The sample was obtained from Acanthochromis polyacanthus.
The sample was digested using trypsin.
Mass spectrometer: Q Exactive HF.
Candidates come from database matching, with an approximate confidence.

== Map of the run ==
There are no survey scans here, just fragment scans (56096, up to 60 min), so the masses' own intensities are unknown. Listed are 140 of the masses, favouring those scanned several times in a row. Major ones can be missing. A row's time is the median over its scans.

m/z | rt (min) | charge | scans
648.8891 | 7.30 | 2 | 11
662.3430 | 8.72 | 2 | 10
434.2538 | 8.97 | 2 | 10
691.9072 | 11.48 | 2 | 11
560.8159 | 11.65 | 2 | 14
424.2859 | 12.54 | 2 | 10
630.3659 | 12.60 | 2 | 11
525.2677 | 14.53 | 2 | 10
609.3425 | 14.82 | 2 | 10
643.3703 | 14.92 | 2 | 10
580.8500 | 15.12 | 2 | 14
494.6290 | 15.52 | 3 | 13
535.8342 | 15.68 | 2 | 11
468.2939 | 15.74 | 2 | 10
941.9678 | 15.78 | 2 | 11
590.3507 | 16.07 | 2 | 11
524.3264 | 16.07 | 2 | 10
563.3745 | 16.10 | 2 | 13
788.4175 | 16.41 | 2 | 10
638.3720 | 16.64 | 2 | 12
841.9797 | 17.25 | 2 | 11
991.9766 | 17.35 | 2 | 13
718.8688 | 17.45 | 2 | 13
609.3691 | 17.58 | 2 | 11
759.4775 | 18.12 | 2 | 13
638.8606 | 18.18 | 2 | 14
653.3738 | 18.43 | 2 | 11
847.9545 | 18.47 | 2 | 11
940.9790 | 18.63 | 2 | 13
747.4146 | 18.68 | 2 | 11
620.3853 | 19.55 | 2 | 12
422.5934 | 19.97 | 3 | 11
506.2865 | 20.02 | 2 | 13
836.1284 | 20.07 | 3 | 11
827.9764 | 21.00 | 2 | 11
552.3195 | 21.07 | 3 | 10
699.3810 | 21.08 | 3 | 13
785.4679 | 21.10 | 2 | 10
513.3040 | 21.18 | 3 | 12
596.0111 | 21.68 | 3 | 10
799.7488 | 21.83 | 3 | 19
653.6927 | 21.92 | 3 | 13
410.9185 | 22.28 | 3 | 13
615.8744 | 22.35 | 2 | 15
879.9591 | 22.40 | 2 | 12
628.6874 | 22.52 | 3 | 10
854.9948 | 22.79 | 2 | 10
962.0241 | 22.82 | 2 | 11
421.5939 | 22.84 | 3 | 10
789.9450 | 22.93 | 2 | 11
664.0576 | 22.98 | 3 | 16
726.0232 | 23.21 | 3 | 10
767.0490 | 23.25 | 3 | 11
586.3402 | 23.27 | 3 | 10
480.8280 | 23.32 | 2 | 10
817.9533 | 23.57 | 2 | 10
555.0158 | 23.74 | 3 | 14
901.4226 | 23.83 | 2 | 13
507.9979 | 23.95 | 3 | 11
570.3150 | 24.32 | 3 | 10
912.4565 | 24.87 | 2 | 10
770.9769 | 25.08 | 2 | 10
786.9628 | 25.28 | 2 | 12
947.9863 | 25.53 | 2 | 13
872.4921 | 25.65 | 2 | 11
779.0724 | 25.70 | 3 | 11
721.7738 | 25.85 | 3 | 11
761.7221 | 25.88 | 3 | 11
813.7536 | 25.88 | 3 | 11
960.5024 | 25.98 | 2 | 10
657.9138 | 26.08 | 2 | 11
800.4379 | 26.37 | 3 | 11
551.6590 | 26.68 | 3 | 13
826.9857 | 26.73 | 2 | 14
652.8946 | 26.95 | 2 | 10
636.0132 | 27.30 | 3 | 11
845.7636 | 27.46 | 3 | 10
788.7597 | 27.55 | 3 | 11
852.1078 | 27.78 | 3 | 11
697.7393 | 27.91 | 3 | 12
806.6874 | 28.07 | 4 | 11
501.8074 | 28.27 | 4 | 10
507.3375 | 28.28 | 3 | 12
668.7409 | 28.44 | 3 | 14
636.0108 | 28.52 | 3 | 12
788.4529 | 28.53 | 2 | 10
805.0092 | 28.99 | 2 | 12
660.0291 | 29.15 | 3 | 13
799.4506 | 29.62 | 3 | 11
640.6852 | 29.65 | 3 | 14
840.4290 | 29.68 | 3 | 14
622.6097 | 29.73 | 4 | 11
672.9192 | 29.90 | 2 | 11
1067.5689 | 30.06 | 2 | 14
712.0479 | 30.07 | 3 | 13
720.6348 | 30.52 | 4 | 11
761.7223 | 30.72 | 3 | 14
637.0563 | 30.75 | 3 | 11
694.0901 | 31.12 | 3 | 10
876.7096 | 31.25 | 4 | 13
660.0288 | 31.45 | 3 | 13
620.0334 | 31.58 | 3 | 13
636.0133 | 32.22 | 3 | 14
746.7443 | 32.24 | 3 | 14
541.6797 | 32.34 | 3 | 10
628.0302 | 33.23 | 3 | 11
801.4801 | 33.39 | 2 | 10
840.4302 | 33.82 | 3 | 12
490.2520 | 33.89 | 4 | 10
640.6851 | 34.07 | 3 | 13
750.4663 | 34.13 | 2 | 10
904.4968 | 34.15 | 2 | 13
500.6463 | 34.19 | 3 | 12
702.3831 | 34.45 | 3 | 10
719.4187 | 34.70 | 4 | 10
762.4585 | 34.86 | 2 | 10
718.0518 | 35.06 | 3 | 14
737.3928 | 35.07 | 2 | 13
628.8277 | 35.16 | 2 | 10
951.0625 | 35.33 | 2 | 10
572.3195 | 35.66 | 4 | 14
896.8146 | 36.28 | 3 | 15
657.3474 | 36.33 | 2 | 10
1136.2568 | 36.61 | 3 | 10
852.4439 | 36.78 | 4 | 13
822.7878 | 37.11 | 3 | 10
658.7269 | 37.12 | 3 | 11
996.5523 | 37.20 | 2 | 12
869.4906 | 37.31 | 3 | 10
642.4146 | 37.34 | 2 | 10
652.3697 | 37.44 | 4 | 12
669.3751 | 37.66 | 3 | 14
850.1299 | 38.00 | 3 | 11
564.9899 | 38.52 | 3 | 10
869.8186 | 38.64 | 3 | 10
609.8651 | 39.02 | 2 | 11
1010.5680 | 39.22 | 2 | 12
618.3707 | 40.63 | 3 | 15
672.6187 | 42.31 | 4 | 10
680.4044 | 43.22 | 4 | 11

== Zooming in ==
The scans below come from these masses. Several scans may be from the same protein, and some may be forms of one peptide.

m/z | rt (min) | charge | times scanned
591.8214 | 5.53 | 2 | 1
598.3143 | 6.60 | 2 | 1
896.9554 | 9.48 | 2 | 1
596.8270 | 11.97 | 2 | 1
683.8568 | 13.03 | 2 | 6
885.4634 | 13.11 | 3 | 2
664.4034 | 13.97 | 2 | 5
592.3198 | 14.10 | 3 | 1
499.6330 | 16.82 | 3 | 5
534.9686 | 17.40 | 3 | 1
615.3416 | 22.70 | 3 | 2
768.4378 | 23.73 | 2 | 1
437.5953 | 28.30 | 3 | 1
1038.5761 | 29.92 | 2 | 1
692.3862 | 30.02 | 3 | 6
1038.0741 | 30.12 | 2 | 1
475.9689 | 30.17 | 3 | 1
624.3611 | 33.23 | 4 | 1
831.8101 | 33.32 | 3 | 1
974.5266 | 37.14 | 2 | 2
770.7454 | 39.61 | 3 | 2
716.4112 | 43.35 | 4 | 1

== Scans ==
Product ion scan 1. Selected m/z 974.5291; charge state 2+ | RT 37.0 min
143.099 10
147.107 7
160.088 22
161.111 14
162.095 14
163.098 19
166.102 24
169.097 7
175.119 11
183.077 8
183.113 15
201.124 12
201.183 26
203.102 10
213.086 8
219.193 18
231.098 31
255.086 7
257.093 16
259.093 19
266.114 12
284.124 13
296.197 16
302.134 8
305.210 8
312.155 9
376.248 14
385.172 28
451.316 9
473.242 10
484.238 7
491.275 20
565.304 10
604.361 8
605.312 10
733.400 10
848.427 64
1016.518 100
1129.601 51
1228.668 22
Peptide: [+304.2054]-ADIEDPAIVTEATVIS (confidence 99%)
Ions assigned: 1016.518 = b7, 848.427 = b5, 1129.601 = b8, 231.098 = internal TE, 1228.668 = b9, 491.275 = b2, 376.248 = b1, 284.124 = internal DPA, 201.124 = y2-18, 203.102 = internal TE-28, 733.400 = b4, 213.086 = internal DP, 305.210 = cleaved tag, 604.361 = b3, 302.134 = internal TEA, 169.097 = internal PA

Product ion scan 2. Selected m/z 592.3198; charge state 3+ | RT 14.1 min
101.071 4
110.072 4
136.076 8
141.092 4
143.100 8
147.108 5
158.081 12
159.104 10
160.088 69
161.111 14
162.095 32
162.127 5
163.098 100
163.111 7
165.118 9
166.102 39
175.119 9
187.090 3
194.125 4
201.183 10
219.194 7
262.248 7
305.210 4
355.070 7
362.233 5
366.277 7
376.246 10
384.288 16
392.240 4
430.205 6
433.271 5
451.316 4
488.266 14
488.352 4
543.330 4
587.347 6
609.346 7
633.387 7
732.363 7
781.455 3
Peptide: [+304.2054]-SIQPPSQPQSSASR at M+1 (confidence 35%)
Ions assigned: 175.119 = y1, 633.387 = b3, 732.363 = y7, 392.240 = b1, 101.071 = imm(Q), 305.210 = cleaved tag

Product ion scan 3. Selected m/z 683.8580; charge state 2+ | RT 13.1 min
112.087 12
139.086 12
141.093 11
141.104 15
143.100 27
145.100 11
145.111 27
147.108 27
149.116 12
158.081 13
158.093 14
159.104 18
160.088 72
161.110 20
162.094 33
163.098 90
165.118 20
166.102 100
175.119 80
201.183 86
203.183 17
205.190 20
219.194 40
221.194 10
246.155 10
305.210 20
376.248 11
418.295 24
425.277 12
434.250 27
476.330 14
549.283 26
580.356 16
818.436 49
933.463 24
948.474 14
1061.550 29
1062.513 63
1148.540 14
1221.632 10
Peptide: [+304.2054]-EDAGTVVSER (confidence 90%)
Ions assigned: 175.119 = y1, 818.436 = y8, 549.283 = b2, 933.463 = y9, 305.210 = cleaved tag, 158.093 = y1-17, 112.087 = imm(R-17)

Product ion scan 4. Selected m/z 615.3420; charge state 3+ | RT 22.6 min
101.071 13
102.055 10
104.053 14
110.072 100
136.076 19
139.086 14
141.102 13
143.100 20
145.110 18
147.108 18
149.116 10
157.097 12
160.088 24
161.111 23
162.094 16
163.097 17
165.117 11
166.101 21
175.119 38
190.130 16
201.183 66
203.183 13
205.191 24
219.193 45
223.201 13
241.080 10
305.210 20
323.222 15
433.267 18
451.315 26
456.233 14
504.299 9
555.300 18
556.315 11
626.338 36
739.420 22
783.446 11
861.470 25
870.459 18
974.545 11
Peptide: [+304.2054]-QAGQTALMLAVSHGR (confidence 99%)
Ions assigned: 110.072 = imm(H), 175.119 = y1, 626.338 = y6, 861.470 = b6, 739.420 = y7, 305.210 = cleaved tag, 870.459 = y8, 555.300 = y5, 433.267 = b1, 456.233 = y4, 104.053 = imm(M), 101.071 = imm(Q), 974.545 = b7, 504.299 = b2

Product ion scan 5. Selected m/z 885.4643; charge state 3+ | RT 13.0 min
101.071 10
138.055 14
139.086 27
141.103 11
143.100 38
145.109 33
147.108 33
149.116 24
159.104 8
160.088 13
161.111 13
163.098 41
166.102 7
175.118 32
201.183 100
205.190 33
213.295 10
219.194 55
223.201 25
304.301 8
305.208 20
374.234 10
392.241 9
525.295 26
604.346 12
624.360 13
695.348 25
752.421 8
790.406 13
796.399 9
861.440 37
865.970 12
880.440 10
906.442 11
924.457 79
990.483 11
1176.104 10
Peptide: [+304.2054]-SSSETQPPNK[+304.2054]EAGETQSLR (confidence 99%)
Ions assigned: 924.457 = b6, 861.440 = y8, 175.118 = y1, 695.348 = b4, 790.406 = y7, 865.970 = y13^2+, 604.346 = y5, 990.483 = y9, 906.442 = b6-18, 101.071 = imm(Q), 796.399 = b5, 392.241 = b1

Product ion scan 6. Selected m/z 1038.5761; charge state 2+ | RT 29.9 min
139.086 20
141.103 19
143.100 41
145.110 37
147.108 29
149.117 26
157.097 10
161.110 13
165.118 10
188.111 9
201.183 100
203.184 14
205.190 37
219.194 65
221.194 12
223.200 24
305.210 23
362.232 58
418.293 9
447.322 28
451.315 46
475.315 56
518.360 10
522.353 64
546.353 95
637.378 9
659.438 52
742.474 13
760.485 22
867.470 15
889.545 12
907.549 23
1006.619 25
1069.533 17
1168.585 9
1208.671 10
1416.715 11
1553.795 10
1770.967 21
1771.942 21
Peptide: [+304.2054]-GLAITFVSDETDAK[+304.2054] at M+1 (confidence 99%)
Ions assigned: 546.353 = b3, 522.353 = y2, 362.232 = b1, 475.315 = b2, 659.438 = b4, 451.315 = y1, 447.322 = a2, 1006.619 = b7, 305.210 = cleaved tag, 907.549 = b6, 760.485 = b5, 1069.533 = y7, 867.470 = y5, 742.474 = b5-18, 889.545 = b6-18, 1416.715 = y10, 518.360 = a3, 1208.671 = b9, 1553.795 = b12, 1168.585 = y8, 637.378 = y3

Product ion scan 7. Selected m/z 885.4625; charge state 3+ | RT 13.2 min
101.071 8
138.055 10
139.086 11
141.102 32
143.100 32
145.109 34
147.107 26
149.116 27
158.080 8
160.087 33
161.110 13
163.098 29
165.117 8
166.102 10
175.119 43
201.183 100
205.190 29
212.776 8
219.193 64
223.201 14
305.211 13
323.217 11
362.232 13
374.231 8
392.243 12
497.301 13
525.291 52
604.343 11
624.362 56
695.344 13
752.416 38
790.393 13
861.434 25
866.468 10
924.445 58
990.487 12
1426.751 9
The same precursor as scan 5 and at about the same time. Shared peaks include scan 5's b1, b4, b6, y1, y5, y7, y8 and y9.
Peptide: [+304.2054]-SSSETQPPNK[+304.2054]EAGETQSLR (confidence 90%)
Ions assigned: 924.445 = b6, 175.119 = y1, 861.434 = y8, 790.393 = y7, 695.344 = b4, 305.211 = cleaved tag, 990.487 = y9, 392.243 = b1, 604.343 = y5, 101.071 = imm(Q)

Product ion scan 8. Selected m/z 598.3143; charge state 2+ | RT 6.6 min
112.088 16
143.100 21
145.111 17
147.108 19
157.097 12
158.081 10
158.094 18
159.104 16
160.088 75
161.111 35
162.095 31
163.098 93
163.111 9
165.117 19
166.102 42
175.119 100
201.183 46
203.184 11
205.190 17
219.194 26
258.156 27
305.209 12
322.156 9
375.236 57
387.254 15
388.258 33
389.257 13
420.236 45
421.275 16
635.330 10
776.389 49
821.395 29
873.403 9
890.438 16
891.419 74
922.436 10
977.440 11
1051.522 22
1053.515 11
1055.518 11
Peptide: [+304.2054]-DSQADTVR (confidence 99%)
Ions assigned: 175.119 = y1, 375.236 = y3, 776.389 = y7, 420.236 = b1, 821.395 = b5, 158.094 = y1-17, 112.088 = imm(R-17), 922.436 = b6, 635.330 = b3

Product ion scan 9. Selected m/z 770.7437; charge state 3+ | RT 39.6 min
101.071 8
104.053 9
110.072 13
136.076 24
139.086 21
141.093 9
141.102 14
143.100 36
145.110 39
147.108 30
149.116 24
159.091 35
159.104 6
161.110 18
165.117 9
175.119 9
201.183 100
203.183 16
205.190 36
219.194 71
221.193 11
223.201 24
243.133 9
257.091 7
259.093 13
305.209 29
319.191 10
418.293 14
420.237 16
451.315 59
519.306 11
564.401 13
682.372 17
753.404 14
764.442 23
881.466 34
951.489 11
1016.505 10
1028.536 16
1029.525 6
Peptide: [+304.2054]-DVYAQFLEMTDEK[+304.2054]I (confidence 99%)
Ions assigned: 881.466 = b5, 305.209 = cleaved tag, 136.076 = imm(Y), 682.372 = b3, 1028.536 = b6, 420.237 = b1, 753.404 = b4, 564.401 = y2, 519.306 = b2, 104.053 = imm(M), 101.071 = imm(Q)

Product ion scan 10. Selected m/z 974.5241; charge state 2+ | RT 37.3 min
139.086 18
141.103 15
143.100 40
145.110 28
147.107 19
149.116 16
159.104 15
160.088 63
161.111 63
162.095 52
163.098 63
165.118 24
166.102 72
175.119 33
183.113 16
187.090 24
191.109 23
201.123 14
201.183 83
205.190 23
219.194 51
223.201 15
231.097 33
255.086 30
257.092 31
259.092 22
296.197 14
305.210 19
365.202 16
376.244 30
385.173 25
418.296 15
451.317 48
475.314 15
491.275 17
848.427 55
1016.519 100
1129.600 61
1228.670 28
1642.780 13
The same precursor as scan 1 and at about the same time. The peaks in common include scan 1's b2, b5, b7, b8 and b9.
Peptide: [+304.2054]-ADIEDPAIVTEATVIS (confidence 90%)
Ions assigned: 1016.519 = b7, 1129.600 = b8, 848.427 = b5, 1228.670 = b9, 305.210 = cleaved tag, 491.275 = b2, 201.123 = y2-18

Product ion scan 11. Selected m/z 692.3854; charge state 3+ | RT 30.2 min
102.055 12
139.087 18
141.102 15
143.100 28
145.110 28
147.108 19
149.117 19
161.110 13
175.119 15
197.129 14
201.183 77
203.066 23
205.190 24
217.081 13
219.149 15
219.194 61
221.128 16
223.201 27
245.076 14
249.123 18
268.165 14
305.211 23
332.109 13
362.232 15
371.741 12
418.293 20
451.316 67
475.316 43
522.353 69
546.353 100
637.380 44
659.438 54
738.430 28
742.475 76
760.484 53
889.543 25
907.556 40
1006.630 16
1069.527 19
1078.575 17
Peptide: [+304.2054]-GLAITFVSDETDAK[+304.2054] (confidence 99%)
Ions assigned: 546.353 = b3, 742.475 = b5-18, 522.353 = y2, 451.316 = y1, 659.438 = b4, 760.484 = b5, 637.380 = y3, 475.316 = b2, 907.556 = b6, 738.430 = y4, 889.543 = b6-18, 305.211 = cleaved tag, 203.066 = internal SD, 1069.527 = y7, 249.123 = internal TF, 221.128 = internal TF-28, 1006.630 = b7, 362.232 = b1, 245.076 = internal DE, 217.081 = internal TD, 332.109 = internal SDE, 102.055 = imm(E)

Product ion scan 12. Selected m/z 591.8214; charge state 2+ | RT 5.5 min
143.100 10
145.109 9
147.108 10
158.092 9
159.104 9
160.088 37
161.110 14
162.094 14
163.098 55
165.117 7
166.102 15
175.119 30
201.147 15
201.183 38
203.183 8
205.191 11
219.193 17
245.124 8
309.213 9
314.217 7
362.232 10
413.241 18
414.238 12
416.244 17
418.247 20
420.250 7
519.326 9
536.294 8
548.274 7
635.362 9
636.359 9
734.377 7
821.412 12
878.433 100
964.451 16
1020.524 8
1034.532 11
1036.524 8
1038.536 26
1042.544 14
Peptide: [+304.2054]-GSSVSQASR (confidence 90%)
Ions assigned: 175.119 = y1, 821.412 = y8, 362.232 = b1, 635.362 = b4, 158.092 = y1-17, 536.294 = b3, 245.124 = y2-17, 548.274 = y5, 734.377 = y7

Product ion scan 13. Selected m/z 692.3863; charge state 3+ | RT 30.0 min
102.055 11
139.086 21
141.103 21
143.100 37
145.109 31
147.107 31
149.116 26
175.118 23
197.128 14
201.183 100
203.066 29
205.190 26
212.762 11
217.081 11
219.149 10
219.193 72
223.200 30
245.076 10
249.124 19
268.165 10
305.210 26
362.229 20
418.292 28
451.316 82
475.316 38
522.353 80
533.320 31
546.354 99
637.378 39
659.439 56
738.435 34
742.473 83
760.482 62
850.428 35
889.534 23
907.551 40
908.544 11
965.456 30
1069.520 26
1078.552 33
Same precursor as scan 11 and at about the same time. Recurring here: scan 11's b4, b5, b6, y1, y2, y3, y4 and y7.
Peptide: [+304.2054]-GLAITFVSDETDAK[+304.2054] (confidence 99%)
Ions assigned: 546.354 = b3, 742.473 = b5-18, 451.316 = y1, 522.353 = y2, 760.482 = b5, 659.439 = b4, 907.551 = b6, 637.378 = y3, 475.316 = b2, 738.435 = y4, 965.456 = y6-17, 203.066 = internal SD, 1069.520 = y7, 305.210 = cleaved tag, 889.534 = b6-18, 362.229 = b1, 249.124 = internal TF, 102.055 = imm(E), 217.081 = internal TD, 245.076 = internal DE

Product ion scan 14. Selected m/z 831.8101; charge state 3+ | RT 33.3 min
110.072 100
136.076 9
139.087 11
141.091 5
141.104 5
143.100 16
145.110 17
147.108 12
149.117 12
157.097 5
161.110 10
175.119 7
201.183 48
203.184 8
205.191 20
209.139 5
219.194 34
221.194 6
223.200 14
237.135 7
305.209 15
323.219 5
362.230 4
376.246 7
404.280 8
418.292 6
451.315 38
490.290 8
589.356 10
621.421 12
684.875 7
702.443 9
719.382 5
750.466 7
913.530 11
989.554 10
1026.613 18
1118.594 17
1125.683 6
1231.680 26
Peptide: [+304.2054]-GQVLTADELHVLYEGIK[+304.2054] (confidence 99%)
Ions assigned: 110.072 = imm(H), 451.315 = y1, 1231.680 = b9, 1026.613 = y6, 1118.594 = b8, 305.209 = cleaved tag, 621.421 = y3, 913.530 = y5, 989.554 = b7, 589.356 = b3, 702.443 = b4, 136.076 = imm(Y), 490.290 = b2, 237.135 = internal HV, 684.875 = b10^2+, 750.466 = y4, 1125.683 = y7, 209.139 = internal HV-28, 362.230 = b1

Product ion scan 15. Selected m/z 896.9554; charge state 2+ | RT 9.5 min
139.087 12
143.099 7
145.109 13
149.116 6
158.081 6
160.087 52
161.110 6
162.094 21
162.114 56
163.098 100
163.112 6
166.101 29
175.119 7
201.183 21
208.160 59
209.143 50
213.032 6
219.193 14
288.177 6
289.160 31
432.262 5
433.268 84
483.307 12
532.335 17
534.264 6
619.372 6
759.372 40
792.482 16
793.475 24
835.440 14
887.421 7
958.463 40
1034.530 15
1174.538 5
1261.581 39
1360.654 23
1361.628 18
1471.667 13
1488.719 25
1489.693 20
Peptide: [+304.2054]-QVSTDAQPQSQGSR (confidence 99%)
Ions assigned: 433.268 = b1, 958.463 = y9, 759.372 = y7, 1261.581 = y12, 1360.654 = y13, 532.335 = b2, 1034.530 = b7, 835.440 = b5, 175.119 = y1, 887.421 = y8, 619.372 = b3, 534.264 = y5, 1174.538 = y11

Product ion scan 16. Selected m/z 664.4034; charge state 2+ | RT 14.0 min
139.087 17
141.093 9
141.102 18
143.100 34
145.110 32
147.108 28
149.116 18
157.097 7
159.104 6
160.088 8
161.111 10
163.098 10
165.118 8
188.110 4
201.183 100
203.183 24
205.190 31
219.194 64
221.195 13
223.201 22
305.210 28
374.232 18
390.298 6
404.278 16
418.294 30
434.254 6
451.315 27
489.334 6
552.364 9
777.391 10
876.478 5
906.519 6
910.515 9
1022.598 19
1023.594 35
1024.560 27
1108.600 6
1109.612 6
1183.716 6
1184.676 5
Peptide: [+304.2054]-IATASEK[+304.2054] (confidence 70%); [+304.2054]-LTADTAK[+304.2054] (confidence 10%); [+304.2054]-LATASEK[+304.2054] (confidence 10%)
Ions assigned (first sequence): 418.294 = b1, 305.210 = cleaved tag, 451.315 = y1, 910.515 = y6, 489.334 = b2, 390.298 = a1

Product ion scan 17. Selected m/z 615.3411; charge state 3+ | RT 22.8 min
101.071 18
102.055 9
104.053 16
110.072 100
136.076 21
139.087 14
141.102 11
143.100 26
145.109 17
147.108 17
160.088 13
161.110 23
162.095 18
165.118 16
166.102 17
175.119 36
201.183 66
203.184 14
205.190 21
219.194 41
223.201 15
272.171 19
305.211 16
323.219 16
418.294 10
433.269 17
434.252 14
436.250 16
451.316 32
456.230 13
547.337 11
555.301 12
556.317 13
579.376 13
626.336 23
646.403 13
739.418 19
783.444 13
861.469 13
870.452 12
Same precursor as scan 4 and at about the same time. Recurring here: scan 4's b1, b6, y1, y4, y5, y6, y7 and y8.
Peptide: [+304.2054]-QAGQTALMLAVSHGR (confidence 99%)
Ions assigned: 110.072 = imm(H), 175.119 = y1, 626.336 = y6, 739.418 = y7, 101.071 = imm(Q), 433.269 = b1, 305.211 = cleaved tag, 104.053 = imm(M), 456.230 = y4, 861.469 = b6, 555.301 = y5, 870.452 = y8

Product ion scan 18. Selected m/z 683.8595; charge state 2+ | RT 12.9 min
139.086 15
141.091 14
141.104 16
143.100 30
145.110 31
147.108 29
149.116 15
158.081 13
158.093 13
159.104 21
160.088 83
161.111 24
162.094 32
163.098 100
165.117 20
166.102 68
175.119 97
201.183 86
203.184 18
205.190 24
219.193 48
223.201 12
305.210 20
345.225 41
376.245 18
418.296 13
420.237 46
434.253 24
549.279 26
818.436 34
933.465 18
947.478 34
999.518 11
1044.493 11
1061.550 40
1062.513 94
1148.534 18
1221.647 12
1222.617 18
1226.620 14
The same precursor as scan 3 and at about the same time. The peaks in common include that scan's b2, y1, y8 and y9.
Peptide: [+304.2054]-EDAGTVVSER (confidence 90%)
Ions assigned: 175.119 = y1, 818.436 = y8, 549.279 = b2, 434.253 = b1, 933.465 = y9, 158.093 = y1-17

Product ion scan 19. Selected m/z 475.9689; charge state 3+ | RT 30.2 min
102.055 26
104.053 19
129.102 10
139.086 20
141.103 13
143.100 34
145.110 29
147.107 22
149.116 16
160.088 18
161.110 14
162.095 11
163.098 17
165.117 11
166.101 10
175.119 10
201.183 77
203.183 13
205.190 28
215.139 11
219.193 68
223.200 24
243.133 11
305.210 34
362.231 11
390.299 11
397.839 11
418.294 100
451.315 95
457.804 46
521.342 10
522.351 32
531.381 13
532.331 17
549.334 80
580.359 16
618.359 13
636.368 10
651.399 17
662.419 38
Peptide: [+304.2054]-LMILEAK[+304.2054] (confidence 99%)
Ions assigned: 418.294 = b1, 451.315 = y1, 549.334 = b2, 662.419 = b3, 305.210 = cleaved tag, 522.351 = y2, 102.055 = imm(E), 104.053 = imm(M), 651.399 = y3, 390.299 = a1, 521.342 = a2

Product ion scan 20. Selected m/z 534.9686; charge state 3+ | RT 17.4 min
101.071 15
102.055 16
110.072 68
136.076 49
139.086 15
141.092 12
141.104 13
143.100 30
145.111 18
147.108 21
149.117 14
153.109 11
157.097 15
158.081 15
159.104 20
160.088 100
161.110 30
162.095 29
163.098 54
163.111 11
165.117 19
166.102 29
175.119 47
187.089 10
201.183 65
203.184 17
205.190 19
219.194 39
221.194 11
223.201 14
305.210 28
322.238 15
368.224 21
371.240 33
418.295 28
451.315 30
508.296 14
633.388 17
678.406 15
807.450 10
Peptide: [+304.2054]-ISQYEAVHPVR (confidence 99%)
Ions assigned: 110.072 = imm(H), 136.076 = imm(Y), 175.119 = y1, 371.240 = y3, 305.210 = cleaved tag, 418.295 = b1, 633.388 = b3, 102.055 = imm(E), 678.406 = y6, 101.071 = imm(Q), 508.296 = y4, 807.450 = y7

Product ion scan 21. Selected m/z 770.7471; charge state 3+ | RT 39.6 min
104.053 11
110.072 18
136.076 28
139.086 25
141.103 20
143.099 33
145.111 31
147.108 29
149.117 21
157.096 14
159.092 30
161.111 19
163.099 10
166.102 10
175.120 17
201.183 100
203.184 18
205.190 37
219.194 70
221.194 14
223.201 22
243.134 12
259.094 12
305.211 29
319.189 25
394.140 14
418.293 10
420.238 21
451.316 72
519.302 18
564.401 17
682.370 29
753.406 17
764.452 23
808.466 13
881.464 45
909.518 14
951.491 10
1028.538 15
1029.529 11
The same precursor as scan 9 and at about the same time. The peaks in common include that scan's b1, b2, b3, b4, b5, b6 and y2.
Peptide: [+304.2054]-DVYAQFLEMTDEK[+304.2054]I (confidence 90%)
Ions assigned: 881.464 = b5, 682.370 = b3, 305.211 = cleaved tag, 136.076 = imm(Y), 420.238 = b1, 519.302 = b2, 753.406 = b4, 564.401 = y2, 1028.538 = b6, 909.518 = y5, 808.466 = y4, 104.053 = imm(M)

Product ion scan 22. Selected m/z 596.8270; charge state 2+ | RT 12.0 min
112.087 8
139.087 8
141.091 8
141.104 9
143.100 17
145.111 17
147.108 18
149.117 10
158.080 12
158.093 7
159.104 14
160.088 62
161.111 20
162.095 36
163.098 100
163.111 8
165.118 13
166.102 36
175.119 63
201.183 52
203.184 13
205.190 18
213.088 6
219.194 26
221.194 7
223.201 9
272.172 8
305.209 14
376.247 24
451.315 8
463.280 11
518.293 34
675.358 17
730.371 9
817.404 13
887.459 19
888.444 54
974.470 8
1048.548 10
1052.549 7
Peptide: [+304.2054]-ASPDITER (confidence 99%)
Ions assigned: 175.119 = y1, 518.293 = y4, 376.247 = b1, 675.358 = b4, 305.209 = cleaved tag, 817.404 = y7, 463.280 = b2, 730.371 = y6, 112.087 = imm(R-17), 158.093 = y1-17

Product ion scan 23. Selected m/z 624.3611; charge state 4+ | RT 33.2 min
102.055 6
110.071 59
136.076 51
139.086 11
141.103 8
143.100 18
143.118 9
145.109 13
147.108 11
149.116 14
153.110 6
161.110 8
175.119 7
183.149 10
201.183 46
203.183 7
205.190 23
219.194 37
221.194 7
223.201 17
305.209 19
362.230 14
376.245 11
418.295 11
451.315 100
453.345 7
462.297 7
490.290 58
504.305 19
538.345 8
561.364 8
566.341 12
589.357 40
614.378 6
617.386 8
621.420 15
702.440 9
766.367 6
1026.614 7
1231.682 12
Peptide: [+304.2054]-GQVLTADELHVLYEGIK[+304.2054] at M+1 (confidence 99%)
Ions assigned: 451.315 = y1, 110.071 = imm(H), 490.290 = b2, 136.076 = imm(Y), 589.357 = b3, 305.209 = cleaved tag, 621.420 = y3, 362.230 = b1, 1231.682 = b9, 702.440 = b4, 561.364 = a3, 1026.614 = y6, 462.297 = a2, 102.055 = imm(E)

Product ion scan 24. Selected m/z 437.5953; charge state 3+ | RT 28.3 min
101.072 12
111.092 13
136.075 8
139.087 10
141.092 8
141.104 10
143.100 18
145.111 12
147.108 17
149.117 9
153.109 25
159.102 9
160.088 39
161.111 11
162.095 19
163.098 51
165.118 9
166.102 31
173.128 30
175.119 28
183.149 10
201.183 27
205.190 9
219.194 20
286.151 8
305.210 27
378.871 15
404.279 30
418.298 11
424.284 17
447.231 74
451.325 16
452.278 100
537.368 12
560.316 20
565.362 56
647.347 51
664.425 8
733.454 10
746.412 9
Peptide: [+304.2054]-FLVSLGSQR (confidence 99%)
Ions assigned: 452.278 = b1, 447.231 = y4, 565.362 = b2, 647.347 = y6, 175.119 = y1, 305.210 = cleaved tag, 560.316 = y5, 424.284 = a1, 537.368 = a2, 101.072 = imm(Q), 733.454 = b4-18, 746.412 = y7, 664.425 = b3, 286.151 = y2-17

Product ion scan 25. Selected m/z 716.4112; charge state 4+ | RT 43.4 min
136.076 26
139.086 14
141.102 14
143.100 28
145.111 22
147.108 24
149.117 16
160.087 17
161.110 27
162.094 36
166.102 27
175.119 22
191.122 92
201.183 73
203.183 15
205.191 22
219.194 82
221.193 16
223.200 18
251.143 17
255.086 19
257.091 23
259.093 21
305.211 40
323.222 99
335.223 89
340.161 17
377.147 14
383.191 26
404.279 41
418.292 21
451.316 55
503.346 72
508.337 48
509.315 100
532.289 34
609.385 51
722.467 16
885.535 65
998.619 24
Peptide: [+304.2054]-VVPVADIITPNQFEAELLTGK[+304.2054] (confidence 90%)
Ions assigned: 509.315 = y7-18^2+, 503.346 = b2, 885.535 = b6, 451.316 = y1, 609.385 = y3, 508.337 = y2, 404.279 = b1, 305.211 = cleaved tag, 383.191 = internal PVAD, 998.619 = b7, 340.161 = internal PNQ, 722.467 = y4

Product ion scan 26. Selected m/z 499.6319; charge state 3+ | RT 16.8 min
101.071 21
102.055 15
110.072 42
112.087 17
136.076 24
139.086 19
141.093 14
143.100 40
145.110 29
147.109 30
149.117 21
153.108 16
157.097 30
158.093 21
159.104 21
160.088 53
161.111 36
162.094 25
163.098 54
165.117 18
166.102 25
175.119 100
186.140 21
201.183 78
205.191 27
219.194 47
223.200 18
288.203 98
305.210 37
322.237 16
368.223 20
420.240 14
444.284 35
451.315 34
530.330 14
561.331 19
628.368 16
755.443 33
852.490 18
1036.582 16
Peptide: [+304.2054]-RPSPPQLELR (confidence 99%)
Ions assigned: 175.119 = y1, 288.203 = y2, 755.443 = y6, 101.071 = imm(Q), 158.093 = y1-17, 852.490 = y7, 112.087 = imm(R-17), 628.368 = b3-17, 1036.582 = y9, 102.055 = imm(E), 530.330 = y4

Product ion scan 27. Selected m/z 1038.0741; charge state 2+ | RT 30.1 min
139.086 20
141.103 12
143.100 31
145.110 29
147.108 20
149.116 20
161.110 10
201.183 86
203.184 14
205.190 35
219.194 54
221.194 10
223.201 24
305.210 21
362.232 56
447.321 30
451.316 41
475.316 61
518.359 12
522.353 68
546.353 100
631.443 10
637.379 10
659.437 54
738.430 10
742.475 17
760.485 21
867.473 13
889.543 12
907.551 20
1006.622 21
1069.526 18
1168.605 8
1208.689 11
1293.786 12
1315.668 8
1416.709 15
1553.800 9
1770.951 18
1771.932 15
Same neutral mass as scan 11, at another charge and at about the same time. The peaks in common include that scan's b5, b6, b7, y1, y2, y3, y4 and y7.
Peptide: [+304.2054]-GLAITFVSDETDAK[+304.2054] (confidence 99%)
Ions assigned: 546.353 = b3, 522.353 = y2, 475.316 = b2, 362.232 = b1, 659.437 = b4, 451.316 = y1, 447.321 = a2, 760.485 = b5, 305.210 = cleaved tag, 1006.622 = b7, 907.551 = b6, 1069.526 = y7, 742.475 = b5-18, 1416.709 = y10, 867.473 = y5, 518.359 = a3, 889.543 = b6-18, 1208.689 = b9, 637.379 = y3, 631.443 = a4, 738.430 = y4, 1553.800 = b12, 1315.668 = y9, 1168.605 = y8

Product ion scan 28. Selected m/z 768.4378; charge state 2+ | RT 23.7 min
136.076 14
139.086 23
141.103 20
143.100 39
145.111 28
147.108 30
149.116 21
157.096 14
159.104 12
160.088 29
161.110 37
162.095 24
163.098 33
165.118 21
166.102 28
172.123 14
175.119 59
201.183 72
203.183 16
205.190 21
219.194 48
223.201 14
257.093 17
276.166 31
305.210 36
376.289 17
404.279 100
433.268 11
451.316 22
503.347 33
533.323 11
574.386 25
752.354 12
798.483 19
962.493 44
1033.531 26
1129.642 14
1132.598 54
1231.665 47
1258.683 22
Peptide: [+304.2054]-VVAPLPSYETR (confidence 99%)
Ions assigned: 404.279 = b1, 175.119 = y1, 1132.598 = y10, 962.493 = y8, 305.210 = cleaved tag, 503.347 = b2, 276.166 = y2, 1033.531 = y9, 574.386 = b3, 376.289 = a1, 136.076 = imm(Y), 752.354 = y6

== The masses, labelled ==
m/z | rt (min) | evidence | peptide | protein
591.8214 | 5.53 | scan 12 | [+304.2054]-GSSVSQASR | KN motif and ankyrin repeat domains 4 (A0A3Q1EZI1)
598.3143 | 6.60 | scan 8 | [+304.2054]-DSQADTVR | KN motif and ankyrin repeat domains 4 (A0A3Q1EZI1)
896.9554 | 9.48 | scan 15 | [+304.2054]-QVSTDAQPQSQGSR | KN motif and ankyrin repeat domains 4 (A0A3Q1EZI1)
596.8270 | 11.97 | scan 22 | [+304.2054]-ASPDITER | KN motif and ankyrin repeat domains 4 (A0A3Q1EZI1)
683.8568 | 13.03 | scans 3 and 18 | [+304.2054]-EDAGTVVSER | KN motif and ankyrin repeat domains 4 (A0A3Q1EZI1)
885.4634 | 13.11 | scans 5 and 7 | [+304.2054]-SSSETQPPNK[+304.2054]EAGETQSLR | KN motif and ankyrin repeat domains 4 (A0A3Q1EZI1)
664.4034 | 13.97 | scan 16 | [+304.2054]-IATASEK[+304.2054] (uncertain) | WD repeat domain phosphoinositide-interacting protein 3 (A0A3Q1EMQ4), if the peptide is right
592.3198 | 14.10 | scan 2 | [+304.2054]-SIQPPSQPQSSASR at M+1 (only a guess) | KN motif and ankyrin repeat domains 4 (A0A3Q1EZI1), if the peptide is right
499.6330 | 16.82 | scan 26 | [+304.2054]-RPSPPQLELR | Pyridoxal kinase (A0A3Q1G5A8)
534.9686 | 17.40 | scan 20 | [+304.2054]-ISQYEAVHPVR | Malonyl-CoA decarboxylase, mitochondrial (A0A3Q1FTB4)
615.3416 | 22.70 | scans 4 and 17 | [+304.2054]-QAGQTALMLAVSHGR | KN motif and ankyrin repeat domains 4 (A0A3Q1EZI1)
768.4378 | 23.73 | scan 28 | [+304.2054]-VVAPLPSYETR | Malonyl-CoA decarboxylase, mitochondrial (A0A3Q1FTB4)
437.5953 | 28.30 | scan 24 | [+304.2054]-FLVSLGSQR | Pyridoxal kinase (A0A3Q1G5A8)
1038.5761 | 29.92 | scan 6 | [+304.2054]-GLAITFVSDETDAK[+304.2054] at M+1 | RNA helicase (A0A3Q1GLQ9)
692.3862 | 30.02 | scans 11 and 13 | [+304.2054]-GLAITFVSDETDAK[+304.2054] | RNA helicase (A0A3Q1GLQ9)
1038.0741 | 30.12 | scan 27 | [+304.2054]-GLAITFVSDETDAK[+304.2054] | RNA helicase (A0A3Q1GLQ9)
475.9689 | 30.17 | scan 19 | [+304.2054]-LMILEAK[+304.2054] | KN motif and ankyrin repeat domains 4 (A0A3Q1EZI1)
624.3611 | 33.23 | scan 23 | [+304.2054]-GQVLTADELHVLYEGIK[+304.2054] at M+1 | Pyridoxal kinase (A0A3Q1G5A8)
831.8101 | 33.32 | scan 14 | [+304.2054]-GQVLTADELHVLYEGIK[+304.2054] | Pyridoxal kinase (A0A3Q1G5A8)
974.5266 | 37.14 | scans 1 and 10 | [+304.2054]-ADIEDPAIVTEATVIS | Pyridoxal kinase (A0A3Q1G5A8)
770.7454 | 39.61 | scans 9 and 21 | [+304.2054]-DVYAQFLEMTDEK[+304.2054]I | WD repeat domain phosphoinositide-interacting protein 3 (A0A3Q1EMQ4)
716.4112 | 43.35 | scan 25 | [+304.2054]-VVPVADIITPNQFEAELLTGK[+304.2054] | Pyridoxal kinase (A0A3Q1G5A8)

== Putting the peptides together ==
- Scans 1, 10, 14, 23, 24, 25 and 26: 5 peptides of Pyridoxal kinase (A0A3Q1G5A8). These scans cover residues 52-68, 134-154, 192-200, 277-286 and 292-307 of its 307 residues.
- Scans 3, 4, 5, 7, 8, 12, 15, 17, 18, 19 and 22: 8 peptides of KN motif and ankyrin repeat domains 4 (A0A3Q1EZI1). These scans cover residues 34-41, 264-270, 512-521, 800-808, 821-834, 836-854, 1176-1183 and 1278-1292 of its 1384 residues. Scan 2 may belong here too.
- Scans 20 and 28: 2 peptides of Malonyl-CoA decarboxylase, mitochondrial (A0A3Q1FTB4). These scans cover residues 56-66 and 218-228 of its 504 residues.